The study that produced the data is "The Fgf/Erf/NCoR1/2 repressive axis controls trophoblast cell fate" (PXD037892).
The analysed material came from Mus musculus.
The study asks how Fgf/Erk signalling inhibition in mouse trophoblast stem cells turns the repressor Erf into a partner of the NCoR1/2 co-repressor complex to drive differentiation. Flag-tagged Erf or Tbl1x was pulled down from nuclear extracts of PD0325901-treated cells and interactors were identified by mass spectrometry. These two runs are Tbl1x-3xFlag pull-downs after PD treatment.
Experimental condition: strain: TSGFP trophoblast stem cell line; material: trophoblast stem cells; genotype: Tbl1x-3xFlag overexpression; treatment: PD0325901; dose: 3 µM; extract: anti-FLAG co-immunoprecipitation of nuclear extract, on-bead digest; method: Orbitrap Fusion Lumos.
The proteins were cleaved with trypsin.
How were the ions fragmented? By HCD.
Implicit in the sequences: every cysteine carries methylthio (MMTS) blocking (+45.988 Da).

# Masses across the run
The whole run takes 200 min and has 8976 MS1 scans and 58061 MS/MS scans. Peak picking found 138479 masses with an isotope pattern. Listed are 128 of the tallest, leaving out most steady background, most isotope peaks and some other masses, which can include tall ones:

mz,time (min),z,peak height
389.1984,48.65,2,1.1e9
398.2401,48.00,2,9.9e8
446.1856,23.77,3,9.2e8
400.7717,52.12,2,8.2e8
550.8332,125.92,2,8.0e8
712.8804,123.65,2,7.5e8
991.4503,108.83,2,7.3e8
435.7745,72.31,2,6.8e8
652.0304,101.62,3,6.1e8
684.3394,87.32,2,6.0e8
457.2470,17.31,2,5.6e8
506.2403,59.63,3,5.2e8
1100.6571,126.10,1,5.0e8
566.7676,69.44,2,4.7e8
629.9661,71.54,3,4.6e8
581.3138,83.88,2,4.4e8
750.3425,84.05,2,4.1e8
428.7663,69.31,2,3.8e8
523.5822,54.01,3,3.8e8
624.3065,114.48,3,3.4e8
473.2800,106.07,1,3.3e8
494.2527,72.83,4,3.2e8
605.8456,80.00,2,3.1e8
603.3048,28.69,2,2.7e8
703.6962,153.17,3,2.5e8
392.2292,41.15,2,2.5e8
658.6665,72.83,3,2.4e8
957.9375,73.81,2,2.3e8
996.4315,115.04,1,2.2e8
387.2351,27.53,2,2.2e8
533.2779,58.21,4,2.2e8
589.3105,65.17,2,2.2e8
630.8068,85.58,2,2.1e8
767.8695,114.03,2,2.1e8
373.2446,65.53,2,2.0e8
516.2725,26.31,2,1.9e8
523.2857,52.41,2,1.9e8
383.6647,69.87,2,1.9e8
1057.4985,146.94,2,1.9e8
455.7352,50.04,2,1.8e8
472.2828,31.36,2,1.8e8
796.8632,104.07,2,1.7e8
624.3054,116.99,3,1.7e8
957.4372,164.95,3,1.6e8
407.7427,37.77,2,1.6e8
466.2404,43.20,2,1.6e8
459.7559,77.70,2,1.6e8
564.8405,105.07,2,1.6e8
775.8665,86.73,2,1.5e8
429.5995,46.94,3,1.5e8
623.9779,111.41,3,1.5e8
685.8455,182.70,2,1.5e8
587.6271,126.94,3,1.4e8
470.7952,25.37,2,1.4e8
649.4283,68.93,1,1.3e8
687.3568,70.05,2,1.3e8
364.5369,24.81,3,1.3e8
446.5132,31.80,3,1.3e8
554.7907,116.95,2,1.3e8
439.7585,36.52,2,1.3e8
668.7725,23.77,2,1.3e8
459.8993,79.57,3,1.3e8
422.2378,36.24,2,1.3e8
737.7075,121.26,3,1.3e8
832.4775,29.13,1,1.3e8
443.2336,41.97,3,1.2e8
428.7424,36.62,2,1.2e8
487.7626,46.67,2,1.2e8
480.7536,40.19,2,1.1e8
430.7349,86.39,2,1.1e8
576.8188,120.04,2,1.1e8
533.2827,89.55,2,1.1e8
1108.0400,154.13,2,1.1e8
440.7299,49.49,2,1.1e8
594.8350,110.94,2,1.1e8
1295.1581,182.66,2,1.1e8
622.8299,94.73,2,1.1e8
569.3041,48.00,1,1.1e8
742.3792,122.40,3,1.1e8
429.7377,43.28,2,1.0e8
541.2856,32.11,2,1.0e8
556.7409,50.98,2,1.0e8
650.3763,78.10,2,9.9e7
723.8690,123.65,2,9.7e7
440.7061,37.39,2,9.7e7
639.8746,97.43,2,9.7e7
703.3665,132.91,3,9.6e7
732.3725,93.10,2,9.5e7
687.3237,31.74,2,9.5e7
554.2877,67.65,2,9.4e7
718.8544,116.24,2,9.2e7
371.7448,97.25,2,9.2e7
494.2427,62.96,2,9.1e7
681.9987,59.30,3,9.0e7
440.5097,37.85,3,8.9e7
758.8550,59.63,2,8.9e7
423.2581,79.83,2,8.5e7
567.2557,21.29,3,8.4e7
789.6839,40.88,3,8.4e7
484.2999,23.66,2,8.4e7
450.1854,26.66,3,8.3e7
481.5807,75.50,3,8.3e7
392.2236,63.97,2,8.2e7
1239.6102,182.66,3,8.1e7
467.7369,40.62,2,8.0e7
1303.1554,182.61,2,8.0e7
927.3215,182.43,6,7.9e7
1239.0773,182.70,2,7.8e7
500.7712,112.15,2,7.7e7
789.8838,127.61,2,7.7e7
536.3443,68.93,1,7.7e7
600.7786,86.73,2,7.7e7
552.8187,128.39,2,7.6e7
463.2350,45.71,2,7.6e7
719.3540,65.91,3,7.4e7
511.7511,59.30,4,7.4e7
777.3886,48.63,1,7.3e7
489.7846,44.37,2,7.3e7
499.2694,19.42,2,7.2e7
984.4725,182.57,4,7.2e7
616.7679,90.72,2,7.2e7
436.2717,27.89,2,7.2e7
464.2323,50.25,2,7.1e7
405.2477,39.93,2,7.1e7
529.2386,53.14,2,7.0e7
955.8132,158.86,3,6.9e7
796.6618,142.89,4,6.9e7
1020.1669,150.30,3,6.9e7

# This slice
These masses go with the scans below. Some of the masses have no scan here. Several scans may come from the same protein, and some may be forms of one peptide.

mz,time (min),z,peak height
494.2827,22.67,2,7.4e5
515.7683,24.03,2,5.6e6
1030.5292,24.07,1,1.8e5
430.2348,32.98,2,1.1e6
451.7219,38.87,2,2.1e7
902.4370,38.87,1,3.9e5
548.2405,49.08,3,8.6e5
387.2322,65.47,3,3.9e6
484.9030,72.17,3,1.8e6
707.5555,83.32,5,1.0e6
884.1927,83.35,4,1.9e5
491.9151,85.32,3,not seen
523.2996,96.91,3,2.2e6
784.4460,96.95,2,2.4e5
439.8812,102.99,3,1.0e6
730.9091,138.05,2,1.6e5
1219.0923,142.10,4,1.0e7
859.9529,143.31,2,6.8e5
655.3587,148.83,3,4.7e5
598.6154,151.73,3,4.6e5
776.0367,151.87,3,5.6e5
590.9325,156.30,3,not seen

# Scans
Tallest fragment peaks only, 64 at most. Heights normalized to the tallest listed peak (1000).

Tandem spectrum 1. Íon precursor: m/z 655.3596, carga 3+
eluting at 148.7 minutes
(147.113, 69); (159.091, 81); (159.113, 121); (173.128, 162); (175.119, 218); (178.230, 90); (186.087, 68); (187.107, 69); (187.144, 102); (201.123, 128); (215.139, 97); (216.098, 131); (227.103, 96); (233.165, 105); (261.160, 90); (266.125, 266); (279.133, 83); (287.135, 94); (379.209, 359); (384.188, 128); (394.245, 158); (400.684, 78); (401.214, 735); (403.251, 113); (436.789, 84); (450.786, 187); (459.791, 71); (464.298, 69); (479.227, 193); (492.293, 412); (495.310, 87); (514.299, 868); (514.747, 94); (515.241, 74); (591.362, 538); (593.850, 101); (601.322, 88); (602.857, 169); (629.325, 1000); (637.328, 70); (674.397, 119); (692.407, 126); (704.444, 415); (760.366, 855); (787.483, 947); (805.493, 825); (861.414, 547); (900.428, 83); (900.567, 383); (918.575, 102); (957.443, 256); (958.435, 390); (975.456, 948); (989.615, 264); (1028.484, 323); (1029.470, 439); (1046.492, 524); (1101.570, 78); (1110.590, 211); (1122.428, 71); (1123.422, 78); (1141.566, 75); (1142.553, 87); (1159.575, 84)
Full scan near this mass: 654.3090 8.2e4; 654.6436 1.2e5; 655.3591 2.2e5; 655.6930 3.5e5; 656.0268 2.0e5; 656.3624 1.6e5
Identified fragments:
- 175.119: y1
- 401.214: y3
- 514.299: y4
- 629.325: y5
- 760.366: y6
- 861.414: y7
- 975.456: y8
- 1046.492: y9
- 1159.575: y10
- 266.125: b3
- 379.209: b4
- 492.293: b5
- 591.362: b6
- 704.444: b7
- 805.493: b8
- 403.251: b8++
- 918.575: b9
- 459.791: b9++
- 989.615: b10
- 495.310: b10++
- 602.857: b12++
- 287.135: y2-NH3
- 384.188: y3-NH3
- 957.443: y8-H2O
- 958.435: y8-NH3
- 479.227: y8-H2O++
- 1028.484: y9-H2O
- 1029.470: y9-NH3
- 514.747: y9-H2O++
- 515.241: y9-NH3++
- 1141.566: y10-H2O
- 1142.553: y10-NH3
- 787.483: b8-H2O
- 394.245: b8-H2O++
- 900.567: b9-H2O
- 450.786: b9-H2O++
- 593.850: b12-H2O++
- 464.298: a5
- 186.087: int. AN
- 187.144: int. LT-CO
- 215.139: int. LT
- 216.098: int. NT
- 227.103: int. PE
Likeliest peptide: GAHLIVLTIANTMDLPER, 0.99
Protein: Origin recognition complex subunit 1 (Orc1, Q9Z1N2)

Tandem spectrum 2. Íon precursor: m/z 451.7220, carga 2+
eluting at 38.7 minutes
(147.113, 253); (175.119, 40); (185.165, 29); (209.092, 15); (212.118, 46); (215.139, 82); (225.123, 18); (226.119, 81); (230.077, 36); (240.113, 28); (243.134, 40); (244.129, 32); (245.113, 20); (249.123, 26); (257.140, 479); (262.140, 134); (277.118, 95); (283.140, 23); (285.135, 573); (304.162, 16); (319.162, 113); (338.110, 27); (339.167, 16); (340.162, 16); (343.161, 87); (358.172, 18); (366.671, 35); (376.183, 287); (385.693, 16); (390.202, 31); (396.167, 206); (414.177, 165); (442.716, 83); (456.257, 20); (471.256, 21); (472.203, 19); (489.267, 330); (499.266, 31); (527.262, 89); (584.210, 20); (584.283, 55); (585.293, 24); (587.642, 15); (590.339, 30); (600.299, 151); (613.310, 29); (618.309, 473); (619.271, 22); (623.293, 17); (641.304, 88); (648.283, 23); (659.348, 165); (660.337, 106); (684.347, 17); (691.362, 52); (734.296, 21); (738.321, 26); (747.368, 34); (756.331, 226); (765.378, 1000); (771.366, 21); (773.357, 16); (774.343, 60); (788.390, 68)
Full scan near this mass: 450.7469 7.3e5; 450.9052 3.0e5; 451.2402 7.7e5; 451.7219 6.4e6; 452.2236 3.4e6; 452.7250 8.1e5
Identified fragments:
- 147.113: y1
- 262.140: y2
- 319.162: y3
- 376.183: y4
- 489.267: y5
- 618.309: y6
- 765.378: y7
- 285.135: b2
- 414.177: b3
- 527.262: b4
- 584.283: b5
- 641.304: b6
- 756.331: b7
- 244.129: y2-H2O
- 245.113: y2-NH3
- 358.172: y4-H2O
- 471.256: y5-H2O
- 600.299: y6-H2O
- 747.368: y7-H2O
- 396.167: b3-H2O
- 623.293: b6-H2O
- 738.321: b7-H2O
- 257.140: a2
- 499.266: a4
- 613.310: a6
- 442.716: precursor-H2O++
- 215.139: int. EL-CO
- 225.123: int. EL-H2O
- 230.077: int. GGD
- 243.134: int. EL
- 249.123: int. FE-CO
- 277.118: int. FE
- 343.161: int. LGGD
- 390.202: int. FEL
Likeliest peptide: HFELGGDK, 0.99
Protein: Large ribosomal subunit protein eL42 (Rpl36a, P83882)

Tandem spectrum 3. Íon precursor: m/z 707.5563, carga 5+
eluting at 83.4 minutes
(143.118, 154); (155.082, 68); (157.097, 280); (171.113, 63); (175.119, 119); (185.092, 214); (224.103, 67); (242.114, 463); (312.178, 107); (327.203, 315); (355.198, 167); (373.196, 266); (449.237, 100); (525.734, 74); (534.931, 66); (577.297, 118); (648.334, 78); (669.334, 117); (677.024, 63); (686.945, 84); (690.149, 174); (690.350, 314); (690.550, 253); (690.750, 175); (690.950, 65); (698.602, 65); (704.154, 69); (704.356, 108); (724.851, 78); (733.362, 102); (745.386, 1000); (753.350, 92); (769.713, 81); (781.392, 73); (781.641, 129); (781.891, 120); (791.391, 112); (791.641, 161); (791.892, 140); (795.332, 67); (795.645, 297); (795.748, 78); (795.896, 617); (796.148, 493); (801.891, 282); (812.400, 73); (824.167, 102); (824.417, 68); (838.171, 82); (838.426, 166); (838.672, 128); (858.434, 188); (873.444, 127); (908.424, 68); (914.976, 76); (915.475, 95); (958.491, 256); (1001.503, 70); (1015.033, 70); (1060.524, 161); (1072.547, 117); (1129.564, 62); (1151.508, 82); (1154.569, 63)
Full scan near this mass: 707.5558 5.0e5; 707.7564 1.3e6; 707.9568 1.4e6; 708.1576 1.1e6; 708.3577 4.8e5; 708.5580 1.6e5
Identified fragments:
- 175.119: y1
- 312.178: y2
- 449.237: y3
- 577.297: y4
- 648.334: y5
- 745.386: y6
- 373.196: y6++
- 873.444: y7
- 1001.503: y8
- 1129.564: y9
- 669.334: y11++
- 733.362: y12++
- 801.891: y13++
- 534.931: y13+++
- 858.434: y14++
- 914.976: y15++
- 958.491: y16++
- 1015.033: y17++
- 677.024: y17+++
- 1072.547: y18++
- 795.748: y20+++
- 1060.524: y30+++
- 690.149: y33^5
- 185.092: b2
- 242.114: b3
- 355.198: b4
- 525.734: b13++
- 753.350: b17++
- 690.350: b22+++
- 724.851: y12-NH3++
- 224.103: b3-H2O
- 157.097: a2
- 327.203: a4
- 704.154: precursor-NH3^5
- 143.118: int. GL-CO
- 155.082: int. PG
- 171.113: int. GL
- 704.356: precursor-NH3^5 iso1
- 915.475: y15++ iso1
Likeliest peptide: SPGLGGGEGGSHGVIQDLSLLHQHAQQQPAQHHR, 0.99
Protein: Zinc finger protein 281 (Znf281, Q99LI5)

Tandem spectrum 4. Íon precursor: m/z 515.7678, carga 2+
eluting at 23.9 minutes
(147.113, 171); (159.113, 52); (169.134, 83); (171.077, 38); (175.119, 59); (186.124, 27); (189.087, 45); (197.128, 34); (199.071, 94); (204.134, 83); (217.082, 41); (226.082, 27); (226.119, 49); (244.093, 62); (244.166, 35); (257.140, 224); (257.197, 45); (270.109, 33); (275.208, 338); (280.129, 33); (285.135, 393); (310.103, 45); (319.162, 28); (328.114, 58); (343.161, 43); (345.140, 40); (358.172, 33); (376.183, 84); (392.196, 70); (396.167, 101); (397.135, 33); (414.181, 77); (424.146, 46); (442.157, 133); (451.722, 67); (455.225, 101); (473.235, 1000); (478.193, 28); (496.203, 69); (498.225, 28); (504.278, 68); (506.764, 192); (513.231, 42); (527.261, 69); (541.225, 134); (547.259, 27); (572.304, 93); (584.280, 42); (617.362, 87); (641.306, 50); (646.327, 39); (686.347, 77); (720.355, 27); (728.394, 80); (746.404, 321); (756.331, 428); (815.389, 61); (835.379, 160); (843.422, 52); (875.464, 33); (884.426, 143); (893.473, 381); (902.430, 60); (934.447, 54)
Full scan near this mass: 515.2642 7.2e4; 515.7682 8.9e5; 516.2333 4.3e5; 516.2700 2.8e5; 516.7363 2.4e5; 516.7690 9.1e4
Against scan 2, this peptide measures about 128.09 Da heavier. Shared peaks include scan 2's b2, b3, b4, b5, b6, b7 and y1. Moved by the same mass: that scan's y4 to 504.278 (y5 here), y5 to 617.362 (y6 here), y6 to 746.404 (y7 here), y7 to 893.473 (y8 here).
Identified fragments:
- 147.113: y1
- 275.208: y2
- 504.278: y5
- 617.362: y6
- 746.404: y7
- 893.473: y8
- 285.135: b2
- 414.181: b3
- 527.261: b4
- 584.280: b5
- 641.306: b6
- 756.331: b7
- 884.426: b8
- 257.197: y2-H2O
- 728.394: y7-H2O
- 875.464: y8-H2O
- 396.167: b3-H2O
- 257.140: a2
- 506.764: precursor-H2O++
- 343.161: int. LGGD
- 358.172: int. GGDK
Likeliest peptide: HFELGGDKK, 0.99
Protein: Large ribosomal subunit protein eL42 (Rpl36a, P83882)
Apparently also in the isolation window: ESENVPGDGK (2+), giving y2 204.134, b2 217.082, y3 319.162, y4 376.183, y5 473.235, y6 572.304, y7 686.347, y8 815.389

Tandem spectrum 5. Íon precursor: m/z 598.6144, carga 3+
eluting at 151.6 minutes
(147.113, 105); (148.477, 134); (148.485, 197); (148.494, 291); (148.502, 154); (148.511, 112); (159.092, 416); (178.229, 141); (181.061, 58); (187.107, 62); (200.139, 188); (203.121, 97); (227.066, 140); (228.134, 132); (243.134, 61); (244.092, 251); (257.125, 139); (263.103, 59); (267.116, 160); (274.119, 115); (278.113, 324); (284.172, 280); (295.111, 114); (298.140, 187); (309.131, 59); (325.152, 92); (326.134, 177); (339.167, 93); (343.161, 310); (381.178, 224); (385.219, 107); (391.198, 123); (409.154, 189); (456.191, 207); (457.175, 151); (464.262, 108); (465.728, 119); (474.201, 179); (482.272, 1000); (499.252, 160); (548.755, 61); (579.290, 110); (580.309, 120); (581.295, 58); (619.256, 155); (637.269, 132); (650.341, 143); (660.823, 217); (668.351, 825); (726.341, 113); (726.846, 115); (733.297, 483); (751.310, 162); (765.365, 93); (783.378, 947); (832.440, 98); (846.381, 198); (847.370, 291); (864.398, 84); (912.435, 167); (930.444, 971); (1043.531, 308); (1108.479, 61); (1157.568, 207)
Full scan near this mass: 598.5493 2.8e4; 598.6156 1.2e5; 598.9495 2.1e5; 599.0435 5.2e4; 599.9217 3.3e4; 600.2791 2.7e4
Identified fragments:
- 147.113: y1
- 284.172: y2
- 385.219: y3
- 482.272: y4
- 668.351: y5
- 783.378: y6
- 930.444: y7
- 465.728: y7++
- 1043.531: y8
- 1157.568: y9
- 579.290: y9++
- 660.823: y10++
- 726.341: y11++
- 244.092: b2
- 343.161: b3
- 474.201: b4
- 637.269: b5
- 751.310: b6
- 864.398: b7
- 464.262: y4-H2O
- 650.341: y5-H2O
- 765.365: y6-H2O
- 912.435: y7-H2O
- 227.066: b2-NH3
- 325.152: b3-H2O
- 326.134: b3-NH3
- 456.191: b4-H2O
- 457.175: b4-NH3
- 619.256: b5-H2O
- 733.297: b6-H2O
- 846.381: b7-H2O
- 847.370: b7-NH3
- 1108.479: b9-H2O
- 200.139: int. NL-CO
- 228.134: int. NL
- 263.103: int. FD
- 267.116: int. MY-CO
- 278.113: int. YN
- 295.111: int. MY
- 391.198: int. YNL
- 409.154: int. MYN
- 159.092: imm W
- 726.846: y11++ iso1
Likeliest peptide: QDVMYNLFDWPTHK, 0.99
Protein: Origin recognition complex subunit 1 (Orc1, Q9Z1N2)

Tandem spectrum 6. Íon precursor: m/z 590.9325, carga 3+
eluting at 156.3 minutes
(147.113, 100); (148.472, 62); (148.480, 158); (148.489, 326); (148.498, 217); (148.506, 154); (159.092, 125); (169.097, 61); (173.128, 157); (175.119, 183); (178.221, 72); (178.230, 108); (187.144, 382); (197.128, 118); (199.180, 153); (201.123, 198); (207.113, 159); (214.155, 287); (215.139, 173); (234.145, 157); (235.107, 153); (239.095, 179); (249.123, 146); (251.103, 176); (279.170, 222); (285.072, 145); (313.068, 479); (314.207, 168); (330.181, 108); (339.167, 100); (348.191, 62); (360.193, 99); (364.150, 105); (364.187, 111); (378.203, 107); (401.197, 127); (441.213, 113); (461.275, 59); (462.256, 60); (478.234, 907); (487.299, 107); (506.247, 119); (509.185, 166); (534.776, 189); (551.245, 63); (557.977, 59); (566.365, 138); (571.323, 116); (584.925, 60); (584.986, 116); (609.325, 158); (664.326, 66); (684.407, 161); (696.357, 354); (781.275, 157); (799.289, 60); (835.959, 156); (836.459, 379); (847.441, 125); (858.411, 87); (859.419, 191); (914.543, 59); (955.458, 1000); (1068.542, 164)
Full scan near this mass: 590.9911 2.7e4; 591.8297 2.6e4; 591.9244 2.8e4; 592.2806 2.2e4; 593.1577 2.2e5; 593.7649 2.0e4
Identified fragments:
- 147.113: y1
- 234.145: y2
- 462.256: y4
- 609.325: y5
- 696.357: y6
- 859.419: y7
- 799.289: b6
- 781.275: b6-H2O
- 584.925: precursor-H2O+++
Likeliest peptide: EQEFQDIYSFVESK, carrying a sodium ion in place of a proton (+21.982 Da) at an undetermined site, 0.75
Protein: Origin recognition complex subunit 1 (Orc1, Q9Z1N2), if the peptide is right

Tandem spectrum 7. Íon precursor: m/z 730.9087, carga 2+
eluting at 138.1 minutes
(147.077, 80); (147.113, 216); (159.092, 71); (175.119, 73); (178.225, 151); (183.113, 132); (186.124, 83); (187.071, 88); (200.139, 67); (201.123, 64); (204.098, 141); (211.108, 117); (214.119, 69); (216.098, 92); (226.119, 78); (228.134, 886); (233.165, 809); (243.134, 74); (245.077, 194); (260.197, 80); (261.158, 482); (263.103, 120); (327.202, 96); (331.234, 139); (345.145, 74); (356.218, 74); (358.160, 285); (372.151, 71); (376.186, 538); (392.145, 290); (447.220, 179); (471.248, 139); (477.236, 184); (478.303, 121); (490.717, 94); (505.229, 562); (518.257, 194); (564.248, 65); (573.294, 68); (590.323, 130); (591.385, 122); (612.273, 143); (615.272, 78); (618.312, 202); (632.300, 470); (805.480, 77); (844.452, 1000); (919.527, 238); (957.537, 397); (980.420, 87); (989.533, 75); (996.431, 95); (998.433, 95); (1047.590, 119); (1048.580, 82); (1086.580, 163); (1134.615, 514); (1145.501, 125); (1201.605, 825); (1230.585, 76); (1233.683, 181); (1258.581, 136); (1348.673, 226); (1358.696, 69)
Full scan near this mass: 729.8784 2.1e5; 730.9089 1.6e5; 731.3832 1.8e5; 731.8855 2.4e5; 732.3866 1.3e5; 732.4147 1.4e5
Identified fragments:
- 147.113: y1
- 260.197: y2
- 331.234: y3
- 478.303: y4
- 591.385: y5
- 805.480: y7
- 919.527: y8
- 1047.590: y9
- 1134.615: y10
- 1233.683: y11
- 228.134: b2
- 327.202: b3
- 211.108: b2-NH3
- 200.139: a2
Likeliest peptide: LNVSQNDVLFALK, 0.99
Protein: Origin recognition complex subunit 1 (Orc1, Q9Z1N2)

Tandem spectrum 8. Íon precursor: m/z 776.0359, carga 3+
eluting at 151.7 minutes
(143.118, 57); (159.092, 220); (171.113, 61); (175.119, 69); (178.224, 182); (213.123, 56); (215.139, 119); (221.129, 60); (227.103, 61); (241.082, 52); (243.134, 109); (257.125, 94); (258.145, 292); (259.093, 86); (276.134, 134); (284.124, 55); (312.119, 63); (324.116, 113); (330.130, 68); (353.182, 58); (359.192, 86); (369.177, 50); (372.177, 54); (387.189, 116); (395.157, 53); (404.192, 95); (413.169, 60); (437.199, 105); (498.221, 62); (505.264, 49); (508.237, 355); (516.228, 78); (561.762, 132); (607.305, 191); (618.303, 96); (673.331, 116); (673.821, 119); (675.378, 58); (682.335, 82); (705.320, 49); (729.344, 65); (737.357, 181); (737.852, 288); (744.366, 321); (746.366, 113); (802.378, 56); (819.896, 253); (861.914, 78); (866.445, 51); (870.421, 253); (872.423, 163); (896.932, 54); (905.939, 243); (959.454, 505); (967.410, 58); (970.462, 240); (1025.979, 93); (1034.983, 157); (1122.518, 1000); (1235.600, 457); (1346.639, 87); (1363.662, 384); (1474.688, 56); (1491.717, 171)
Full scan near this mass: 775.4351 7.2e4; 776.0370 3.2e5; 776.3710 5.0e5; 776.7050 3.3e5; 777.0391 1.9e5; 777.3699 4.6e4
Identified fragments:
- 175.119: y1
- 324.116: y2
- 437.199: y3
- 508.237: y4
- 607.305: y5
- 744.366: y6
- 872.423: y7
- 959.454: y8
- 1122.518: y9
- 561.762: y9++
- 1235.600: y10
- 618.303: y10++
- 1363.662: y11
- 682.335: y11++
- 1491.717: y12
- 746.366: y12++
- 819.896: y13++
- 870.421: y14++
- 905.939: y15++
- 970.462: y16++
- 1034.983: y17++
- 258.145: b3
- 387.189: b4
- 516.228: b5
- 1346.639: y11-NH3
- 673.331: y11-H2O++
- 673.821: y11-NH3++
- 1474.688: y12-NH3
- 737.357: y12-H2O++
- 737.852: y12-NH3++
- 861.914: y14-NH3++
- 896.932: y15-H2O++
- 1025.979: y17-H2O++
- 369.177: b4-H2O
- 498.221: b5-H2O
- 359.192: a4
- 143.118: int. GL-CO
- 171.113: int. GL
- 215.139: int. LE-CO
- 241.082: int. EE-H2O
- 243.134: int. LE
- 257.125: int. QQ
- 259.093: int. EE
- 276.134: int. FQ
- 312.119: int. EEA-H2O
- 330.130: int. EEA
- 372.177: int. LEE
- 404.192: int. FQQ
Likeliest peptide: SGLEEATFQQIYSQHVALCR, 0.99
Protein: Origin recognition complex subunit 1 (Orc1, Q9Z1N2)

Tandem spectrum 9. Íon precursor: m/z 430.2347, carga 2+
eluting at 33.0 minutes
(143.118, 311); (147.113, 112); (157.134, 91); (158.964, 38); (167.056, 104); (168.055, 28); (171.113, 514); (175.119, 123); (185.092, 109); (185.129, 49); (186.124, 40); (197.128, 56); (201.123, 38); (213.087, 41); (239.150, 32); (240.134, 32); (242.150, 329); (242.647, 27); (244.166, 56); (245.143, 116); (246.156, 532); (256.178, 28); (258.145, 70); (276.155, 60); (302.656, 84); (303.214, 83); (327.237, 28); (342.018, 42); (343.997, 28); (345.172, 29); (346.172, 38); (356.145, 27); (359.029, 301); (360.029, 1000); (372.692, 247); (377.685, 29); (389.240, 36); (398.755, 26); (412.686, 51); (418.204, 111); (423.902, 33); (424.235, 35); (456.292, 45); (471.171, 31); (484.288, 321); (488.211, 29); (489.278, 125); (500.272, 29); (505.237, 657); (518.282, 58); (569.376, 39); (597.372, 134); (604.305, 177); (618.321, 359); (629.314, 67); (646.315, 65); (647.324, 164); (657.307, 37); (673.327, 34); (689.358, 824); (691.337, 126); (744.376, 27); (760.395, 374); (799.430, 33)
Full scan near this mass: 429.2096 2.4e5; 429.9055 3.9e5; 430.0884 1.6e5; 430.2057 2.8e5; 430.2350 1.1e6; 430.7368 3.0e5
Identified fragments:
- 175.119: y1
- 246.156: y2
- 418.204: y4
- 505.237: y5
- 618.321: y6
- 689.358: y7
- 760.395: y8
- 171.113: b2
- 242.150: b3
- 488.211: y5-NH3
- 143.118: a2
- 157.134: int. AL-CO
- 185.129: int. AL
- 201.123: int. LS
- 240.134: int. LSG-H2O
- 258.145: int. LSG
Likeliest peptide: VAALSGDAR, 0.99
Protein: Origin recognition complex subunit 1 (Orc1, Q9Z1N2)

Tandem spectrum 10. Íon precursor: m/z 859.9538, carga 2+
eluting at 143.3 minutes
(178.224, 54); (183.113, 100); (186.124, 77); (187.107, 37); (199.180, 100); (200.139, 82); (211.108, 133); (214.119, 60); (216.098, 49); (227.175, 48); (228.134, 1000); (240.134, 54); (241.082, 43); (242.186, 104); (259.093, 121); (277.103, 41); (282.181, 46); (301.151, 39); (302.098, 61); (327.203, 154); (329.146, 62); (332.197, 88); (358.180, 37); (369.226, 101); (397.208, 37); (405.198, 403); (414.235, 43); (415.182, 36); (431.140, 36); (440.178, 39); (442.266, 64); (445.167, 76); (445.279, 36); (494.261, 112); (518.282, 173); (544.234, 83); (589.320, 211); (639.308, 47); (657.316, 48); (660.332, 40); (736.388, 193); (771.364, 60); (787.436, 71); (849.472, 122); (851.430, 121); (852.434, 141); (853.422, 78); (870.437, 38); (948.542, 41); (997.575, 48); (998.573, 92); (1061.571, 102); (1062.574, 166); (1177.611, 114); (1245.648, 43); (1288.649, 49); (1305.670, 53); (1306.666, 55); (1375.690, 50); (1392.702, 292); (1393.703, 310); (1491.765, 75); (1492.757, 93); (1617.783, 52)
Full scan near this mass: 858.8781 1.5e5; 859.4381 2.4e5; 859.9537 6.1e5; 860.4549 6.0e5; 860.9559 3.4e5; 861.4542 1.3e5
Relative to scan 7, the neutral mass is about 258.09 Da heavier. Recurring here: scan 7's b2 and b3. Moved by the same mass: that scan's y1 to 405.198 (y3 here), y2 to 518.282 (y4 here), y3 to 589.320 (y5 here), y4 to 736.388 (y6 here), y5 to 849.472 (y7 here).
Identified fragments:
- 277.103: y2
- 405.198: y3
- 518.282: y4
- 589.320: y5
- 736.388: y6
- 849.472: y7
- 948.542: y8
- 1177.611: y10
- 1305.670: y11
- 1392.702: y12
- 1491.765: y13
- 228.134: b2
- 327.203: b3
- 414.235: b4
- 771.364: b7
- 870.437: b8
- 259.093: y2-H2O
- 1288.649: y11-NH3
- 211.108: b2-NH3
- 397.208: b4-NH3
- 639.308: b6-NH3
- 200.139: a2
- 186.124: int. NV-CO
- 187.107: int. VS
- 214.119: int. NV
- 216.098: int. SQ
- 242.186: int. LK
- 301.151: int. NVS
- 329.146: int. NDV
- 332.197: int. LFA
- 442.266: int. ALKE
- 445.167: int. SQND
- 445.279: int. LFAL
- 1306.666: y11 iso1
- 1393.703: y12 iso1
- 1492.757: y13 iso1
Likeliest peptide: LNVSQNDVLFALKEE, 0.98
Protein: Origin recognition complex subunit 1 (Orc1, Q9Z1N2)

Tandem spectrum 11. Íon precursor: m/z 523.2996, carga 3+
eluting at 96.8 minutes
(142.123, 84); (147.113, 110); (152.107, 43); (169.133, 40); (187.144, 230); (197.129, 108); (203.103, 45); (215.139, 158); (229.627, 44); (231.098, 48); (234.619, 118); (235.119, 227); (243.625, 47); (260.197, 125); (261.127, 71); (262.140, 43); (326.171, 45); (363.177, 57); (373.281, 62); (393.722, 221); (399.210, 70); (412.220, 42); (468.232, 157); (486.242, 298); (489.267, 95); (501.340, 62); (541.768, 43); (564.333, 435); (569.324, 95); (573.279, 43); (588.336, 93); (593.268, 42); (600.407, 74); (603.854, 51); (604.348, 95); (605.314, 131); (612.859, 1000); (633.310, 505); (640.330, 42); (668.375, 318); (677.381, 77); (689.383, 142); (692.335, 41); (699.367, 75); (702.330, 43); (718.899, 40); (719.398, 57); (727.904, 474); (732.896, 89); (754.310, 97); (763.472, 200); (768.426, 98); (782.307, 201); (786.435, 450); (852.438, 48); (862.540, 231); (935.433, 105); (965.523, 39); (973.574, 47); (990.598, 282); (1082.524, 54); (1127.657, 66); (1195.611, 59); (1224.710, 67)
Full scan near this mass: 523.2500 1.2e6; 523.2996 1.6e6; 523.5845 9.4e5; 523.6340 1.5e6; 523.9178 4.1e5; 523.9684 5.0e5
Identified fragments:
- 147.113: y1
- 260.197: y2
- 373.281: y3
- 187.144: y3++
- 501.340: y4
- 600.407: y5
- 763.472: y6
- 862.540: y7
- 990.598: y8
- 1127.657: y9
- 564.333: y9++
- 1224.710: y10
- 612.859: y10++
- 677.381: y11++
- 727.904: y12++
- 215.139: b2
- 1195.611: b10
- 973.574: y8-NH3
- 604.348: y10-NH3++
- 668.375: y11-H2O++
- 718.899: y12-H2O++
- 719.398: y12-NH3++
- 197.129: b2-H2O
- 326.171: b3-H2O
- 203.103: int. TE-CO
- 231.098: int. TE
- 235.119: int. PH
- 363.177: int. PHQ
Likeliest peptide: LTEPHQVYVQILK, 0.99
Protein: Origin recognition complex subunit 1 (Orc1, Q9Z1N2)
Apparently also in the isolation window: RNQSFCPTVNLDK (3+), giving y2 262.140, b3 399.210, b4 486.242, y4 489.267, y5 588.336, b5 633.310, y6 689.383, b6 782.307, y7 786.435, y8 935.433

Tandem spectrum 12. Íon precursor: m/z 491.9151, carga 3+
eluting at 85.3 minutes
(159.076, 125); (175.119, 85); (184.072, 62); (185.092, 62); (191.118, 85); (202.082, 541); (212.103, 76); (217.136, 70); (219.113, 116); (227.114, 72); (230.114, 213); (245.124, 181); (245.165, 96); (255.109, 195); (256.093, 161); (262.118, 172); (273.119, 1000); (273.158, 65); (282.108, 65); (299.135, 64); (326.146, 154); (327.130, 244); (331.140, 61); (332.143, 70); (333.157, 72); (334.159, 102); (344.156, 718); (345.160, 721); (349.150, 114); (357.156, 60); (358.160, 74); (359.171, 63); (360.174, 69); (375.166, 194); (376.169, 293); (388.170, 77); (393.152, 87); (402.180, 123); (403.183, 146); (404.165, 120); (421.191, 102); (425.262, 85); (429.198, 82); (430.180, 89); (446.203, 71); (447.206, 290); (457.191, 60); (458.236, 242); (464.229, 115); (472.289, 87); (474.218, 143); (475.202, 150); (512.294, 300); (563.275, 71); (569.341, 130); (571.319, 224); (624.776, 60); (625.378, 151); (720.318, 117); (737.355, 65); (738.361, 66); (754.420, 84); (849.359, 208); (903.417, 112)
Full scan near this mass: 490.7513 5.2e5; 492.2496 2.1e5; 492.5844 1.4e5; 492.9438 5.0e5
Identified fragments:
- 175.119: y1
- 425.262: y3
- 512.294: y4
- 625.378: y5
- 754.420: y6
- 903.417: y7
- 458.236: b4
- 571.319: b5
- 720.318: b6
- 849.359: b7
Likeliest peptide: RATEICELSHLR, 0.99
Protein: Origin recognition complex subunit 1 (Orc1, Q9Z1N2)

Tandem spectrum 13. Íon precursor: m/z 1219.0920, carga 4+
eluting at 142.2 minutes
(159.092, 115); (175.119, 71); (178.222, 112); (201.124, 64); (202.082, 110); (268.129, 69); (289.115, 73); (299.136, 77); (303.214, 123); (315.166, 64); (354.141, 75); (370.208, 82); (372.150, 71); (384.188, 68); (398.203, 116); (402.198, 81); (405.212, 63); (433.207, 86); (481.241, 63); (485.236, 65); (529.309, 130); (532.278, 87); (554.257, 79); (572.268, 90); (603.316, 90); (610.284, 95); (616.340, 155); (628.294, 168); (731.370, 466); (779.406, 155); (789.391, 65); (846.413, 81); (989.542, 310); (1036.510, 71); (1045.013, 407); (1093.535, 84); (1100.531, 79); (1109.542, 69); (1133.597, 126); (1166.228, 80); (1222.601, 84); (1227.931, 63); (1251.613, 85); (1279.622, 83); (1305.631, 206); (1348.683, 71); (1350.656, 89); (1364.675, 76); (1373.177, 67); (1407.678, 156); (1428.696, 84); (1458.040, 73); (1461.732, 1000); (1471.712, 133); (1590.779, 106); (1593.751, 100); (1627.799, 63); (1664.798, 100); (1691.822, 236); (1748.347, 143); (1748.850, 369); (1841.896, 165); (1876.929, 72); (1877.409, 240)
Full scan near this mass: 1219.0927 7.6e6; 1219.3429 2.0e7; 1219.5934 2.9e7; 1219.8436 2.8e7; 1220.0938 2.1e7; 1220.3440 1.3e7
Identified fragments: none
Likeliest peptide: not identified

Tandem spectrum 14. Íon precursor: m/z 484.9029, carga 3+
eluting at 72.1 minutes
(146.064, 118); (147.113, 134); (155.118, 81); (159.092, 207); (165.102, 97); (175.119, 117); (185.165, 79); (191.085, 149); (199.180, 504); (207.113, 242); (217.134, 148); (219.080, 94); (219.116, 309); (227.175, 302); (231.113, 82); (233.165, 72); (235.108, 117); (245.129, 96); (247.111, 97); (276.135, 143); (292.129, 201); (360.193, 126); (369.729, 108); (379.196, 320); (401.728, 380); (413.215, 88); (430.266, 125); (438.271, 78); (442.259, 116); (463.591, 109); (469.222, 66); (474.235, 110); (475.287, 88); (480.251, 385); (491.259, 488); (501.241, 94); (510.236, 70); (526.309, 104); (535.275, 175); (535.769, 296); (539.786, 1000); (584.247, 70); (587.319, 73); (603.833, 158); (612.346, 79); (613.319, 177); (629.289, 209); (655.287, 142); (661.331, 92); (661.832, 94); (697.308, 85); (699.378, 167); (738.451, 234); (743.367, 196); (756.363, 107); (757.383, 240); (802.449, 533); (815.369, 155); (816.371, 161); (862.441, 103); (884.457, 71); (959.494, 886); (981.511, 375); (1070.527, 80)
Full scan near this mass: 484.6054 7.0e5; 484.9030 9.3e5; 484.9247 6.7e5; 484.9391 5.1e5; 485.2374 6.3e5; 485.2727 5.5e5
Identified fragments:
- 147.113: y1
- 475.287: y4
- 612.346: y5
- 699.378: y6
- 862.441: y7
- 959.494: y8
- 480.251: y8++
- 661.331: y11++
- 219.080: b2
- 1070.527: y9-NH3
- 535.275: y9-H2O++
- 535.769: y9-NH3++
- 191.085: a2
- 661.832: y11++ iso1
Likeliest peptide: MSFQPYSHSQLK, 0.99
Protein: Origin recognition complex subunit 1 (Orc1, Q9Z1N2)
Apparently also in the isolation window: LLFPPKDDHTLR (3+), giving y1 175.119, b2 227.175, y4 526.309, y6 756.363, y7 884.457, y8 981.511

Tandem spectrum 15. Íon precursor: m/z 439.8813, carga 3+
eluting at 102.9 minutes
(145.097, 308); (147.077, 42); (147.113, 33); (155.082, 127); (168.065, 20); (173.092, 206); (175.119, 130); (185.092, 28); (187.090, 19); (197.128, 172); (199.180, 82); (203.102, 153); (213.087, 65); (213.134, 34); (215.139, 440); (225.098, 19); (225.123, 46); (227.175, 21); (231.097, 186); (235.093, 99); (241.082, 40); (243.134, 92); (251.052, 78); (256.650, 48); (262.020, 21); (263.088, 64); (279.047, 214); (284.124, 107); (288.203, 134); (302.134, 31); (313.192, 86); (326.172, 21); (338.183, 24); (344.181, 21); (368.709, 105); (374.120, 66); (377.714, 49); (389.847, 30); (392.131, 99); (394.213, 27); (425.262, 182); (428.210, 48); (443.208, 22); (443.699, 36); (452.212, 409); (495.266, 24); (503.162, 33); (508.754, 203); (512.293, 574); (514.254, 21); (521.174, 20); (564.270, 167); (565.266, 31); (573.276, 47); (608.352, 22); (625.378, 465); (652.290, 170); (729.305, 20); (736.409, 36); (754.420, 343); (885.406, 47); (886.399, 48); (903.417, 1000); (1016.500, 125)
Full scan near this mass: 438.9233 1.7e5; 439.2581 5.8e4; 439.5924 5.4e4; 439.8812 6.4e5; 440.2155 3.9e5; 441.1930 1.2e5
Relative to scan 12, the neutral mass is about 156.10 Da lighter. Shared peaks include that scan's y1, y3, y4, y5, y6 and y7. Shifted by that mass: scan 12's b4 to 302.134 (b3 here).
Identified fragments:
- 175.119: y1
- 288.203: y2
- 425.262: y3
- 213.134: y3++
- 512.293: y4
- 256.650: y4++
- 625.378: y5
- 313.192: y5++
- 754.420: y6
- 377.714: y6++
- 903.417: y7
- 452.212: y7++
- 1016.500: y8
- 508.754: y8++
- 573.276: y9++
- 173.092: b2
- 302.134: b3
- 495.266: y4-NH3
- 608.352: y5-NH3
- 736.409: y6-H2O
- 368.709: y6-H2O++
- 885.406: y7-H2O
- 886.399: y7-NH3
- 443.208: y7-H2O++
- 443.699: y7-NH3++
- 564.270: y9-H2O++
- 155.082: b2-H2O
- 284.124: b3-H2O
- 145.097: a2
- 203.102: int. TE-CO
- 213.087: int. TE-H2O
- 215.139: int. EI-CO
- 225.098: int. SH
- 225.123: int. EI-H2O
- 231.097: int. TE
- 235.093: int. IC-CO
- 243.134: int. EI
- 251.052: int. CE-CO
- 263.088: int. IC
- 279.047: int. CE
- 326.172: int. TEI-H2O
- 338.183: int. LSH
- 344.181: int. TEI
- 374.120: int. EIC-H2O
- 392.131: int. EIC
- 521.174: int. EICE
Likeliest peptide: ATEICELSHLR, 0.99
Protein: Origin recognition complex subunit 1 (Orc1, Q9Z1N2)

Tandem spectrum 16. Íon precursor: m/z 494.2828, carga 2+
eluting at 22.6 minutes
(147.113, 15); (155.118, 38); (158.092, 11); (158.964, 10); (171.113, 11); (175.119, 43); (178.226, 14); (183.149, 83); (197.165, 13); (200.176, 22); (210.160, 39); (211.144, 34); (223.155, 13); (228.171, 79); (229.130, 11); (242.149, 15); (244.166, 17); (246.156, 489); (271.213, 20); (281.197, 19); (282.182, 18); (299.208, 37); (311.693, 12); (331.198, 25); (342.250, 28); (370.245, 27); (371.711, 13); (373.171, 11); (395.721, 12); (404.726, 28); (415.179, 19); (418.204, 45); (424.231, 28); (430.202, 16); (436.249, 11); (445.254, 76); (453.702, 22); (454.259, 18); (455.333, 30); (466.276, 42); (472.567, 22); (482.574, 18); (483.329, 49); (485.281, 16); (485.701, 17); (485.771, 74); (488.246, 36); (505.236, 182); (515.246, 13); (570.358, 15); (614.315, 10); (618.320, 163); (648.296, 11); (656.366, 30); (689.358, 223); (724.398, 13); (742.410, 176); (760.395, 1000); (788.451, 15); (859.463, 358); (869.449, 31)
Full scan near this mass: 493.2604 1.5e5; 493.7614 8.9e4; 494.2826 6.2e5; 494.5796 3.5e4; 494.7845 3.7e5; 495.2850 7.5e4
Compared with scan 9, this peptide measures about 128.10 Da heavier. Shared peaks include that scan's y1, y2, y4, y5, y6, y7 and y8. Shifted by that mass: scan 9's b2 to 299.208 (b3 here), b3 to 370.245 (b4 here).
Identified fragments:
- 175.119: y1
- 246.156: y2
- 418.204: y4
- 505.236: y5
- 618.320: y6
- 689.358: y7
- 760.395: y8
- 859.463: y9
- 228.171: b2
- 299.208: b3
- 370.245: b4
- 483.329: b5
- 570.358: b6
- 742.410: b8
- 371.711: b8++
- 158.092: y1-NH3
- 229.130: y2-NH3
- 210.160: b2-H2O
- 211.144: b2-NH3
- 281.197: b3-H2O
- 282.182: b3-NH3
- 724.398: b8-H2O
- 200.176: a2
- 271.213: a3
- 342.250: a4
- 455.333: a5
- 485.281: precursor-H2O++
- 485.771: precursor-NH3++
- 171.113: int. VA
- 242.149: int. VAA
- 373.171: int. LSGD
Likeliest peptide: KVAALSGDAR, 0.99
Protein: Origin recognition complex subunit 1 (Orc1, Q9Z1N2)

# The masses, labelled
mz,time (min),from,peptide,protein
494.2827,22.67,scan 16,KVAALSGDAR,Orc1
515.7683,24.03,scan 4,HFELGGDKK,Rpl36a
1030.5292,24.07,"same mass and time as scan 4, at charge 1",HFELGGDKK,Rpl36a
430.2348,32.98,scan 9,VAALSGDAR,Orc1
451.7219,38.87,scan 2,HFELGGDK,Rpl36a
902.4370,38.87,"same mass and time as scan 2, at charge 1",HFELGGDK,Rpl36a
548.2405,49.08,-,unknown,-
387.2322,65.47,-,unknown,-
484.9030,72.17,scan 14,MSFQPYSHSQLK,Orc1
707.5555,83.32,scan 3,SPGLGGGEGGSHGVIQDLSLLHQHAQQQPAQHHR,Znf281
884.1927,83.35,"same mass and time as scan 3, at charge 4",SPGLGGGEGGSHGVIQDLSLLHQHAQQQPAQHHR,Znf281
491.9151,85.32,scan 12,RATEICELSHLR,Orc1
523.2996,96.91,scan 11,LTEPHQVYVQILK,Orc1
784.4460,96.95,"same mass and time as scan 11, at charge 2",LTEPHQVYVQILK,Orc1
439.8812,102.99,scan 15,ATEICELSHLR,Orc1
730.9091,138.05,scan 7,LNVSQNDVLFALK,Orc1
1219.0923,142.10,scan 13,unknown,-
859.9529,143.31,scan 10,LNVSQNDVLFALKEE,Orc1
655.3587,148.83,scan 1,GAHLIVLTIANTMDLPER,Orc1
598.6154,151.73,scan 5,QDVMYNLFDWPTHK,Orc1
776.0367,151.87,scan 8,SGLEEATFQQIYSQHVALCR,Orc1
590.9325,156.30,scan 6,EQEFQDIYSFVESK with a sodium ion in place of a proton (+21.982 Da) (unlocalised) (uncertain),"Orc1, if the peptide is right"

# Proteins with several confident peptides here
- Scans 1, 5, 7, 8, 9, 10, 11, 12, 14, 15 and 16: 11 peptides of Origin recognition complex subunit 1 (Orc1, Q9Z1N2). These scans cover residues 552-564, 609-640, 655-666, 690-699, 707-718, 767-786 and 826-840 of its 840 residues. Scan 6 may belong here too.
- Scans 2 and 4: 2 peptides of Large ribosomal subunit protein eL42 (Rpl36a, P83882). These scans cover residues 90-98 of its 106 residues.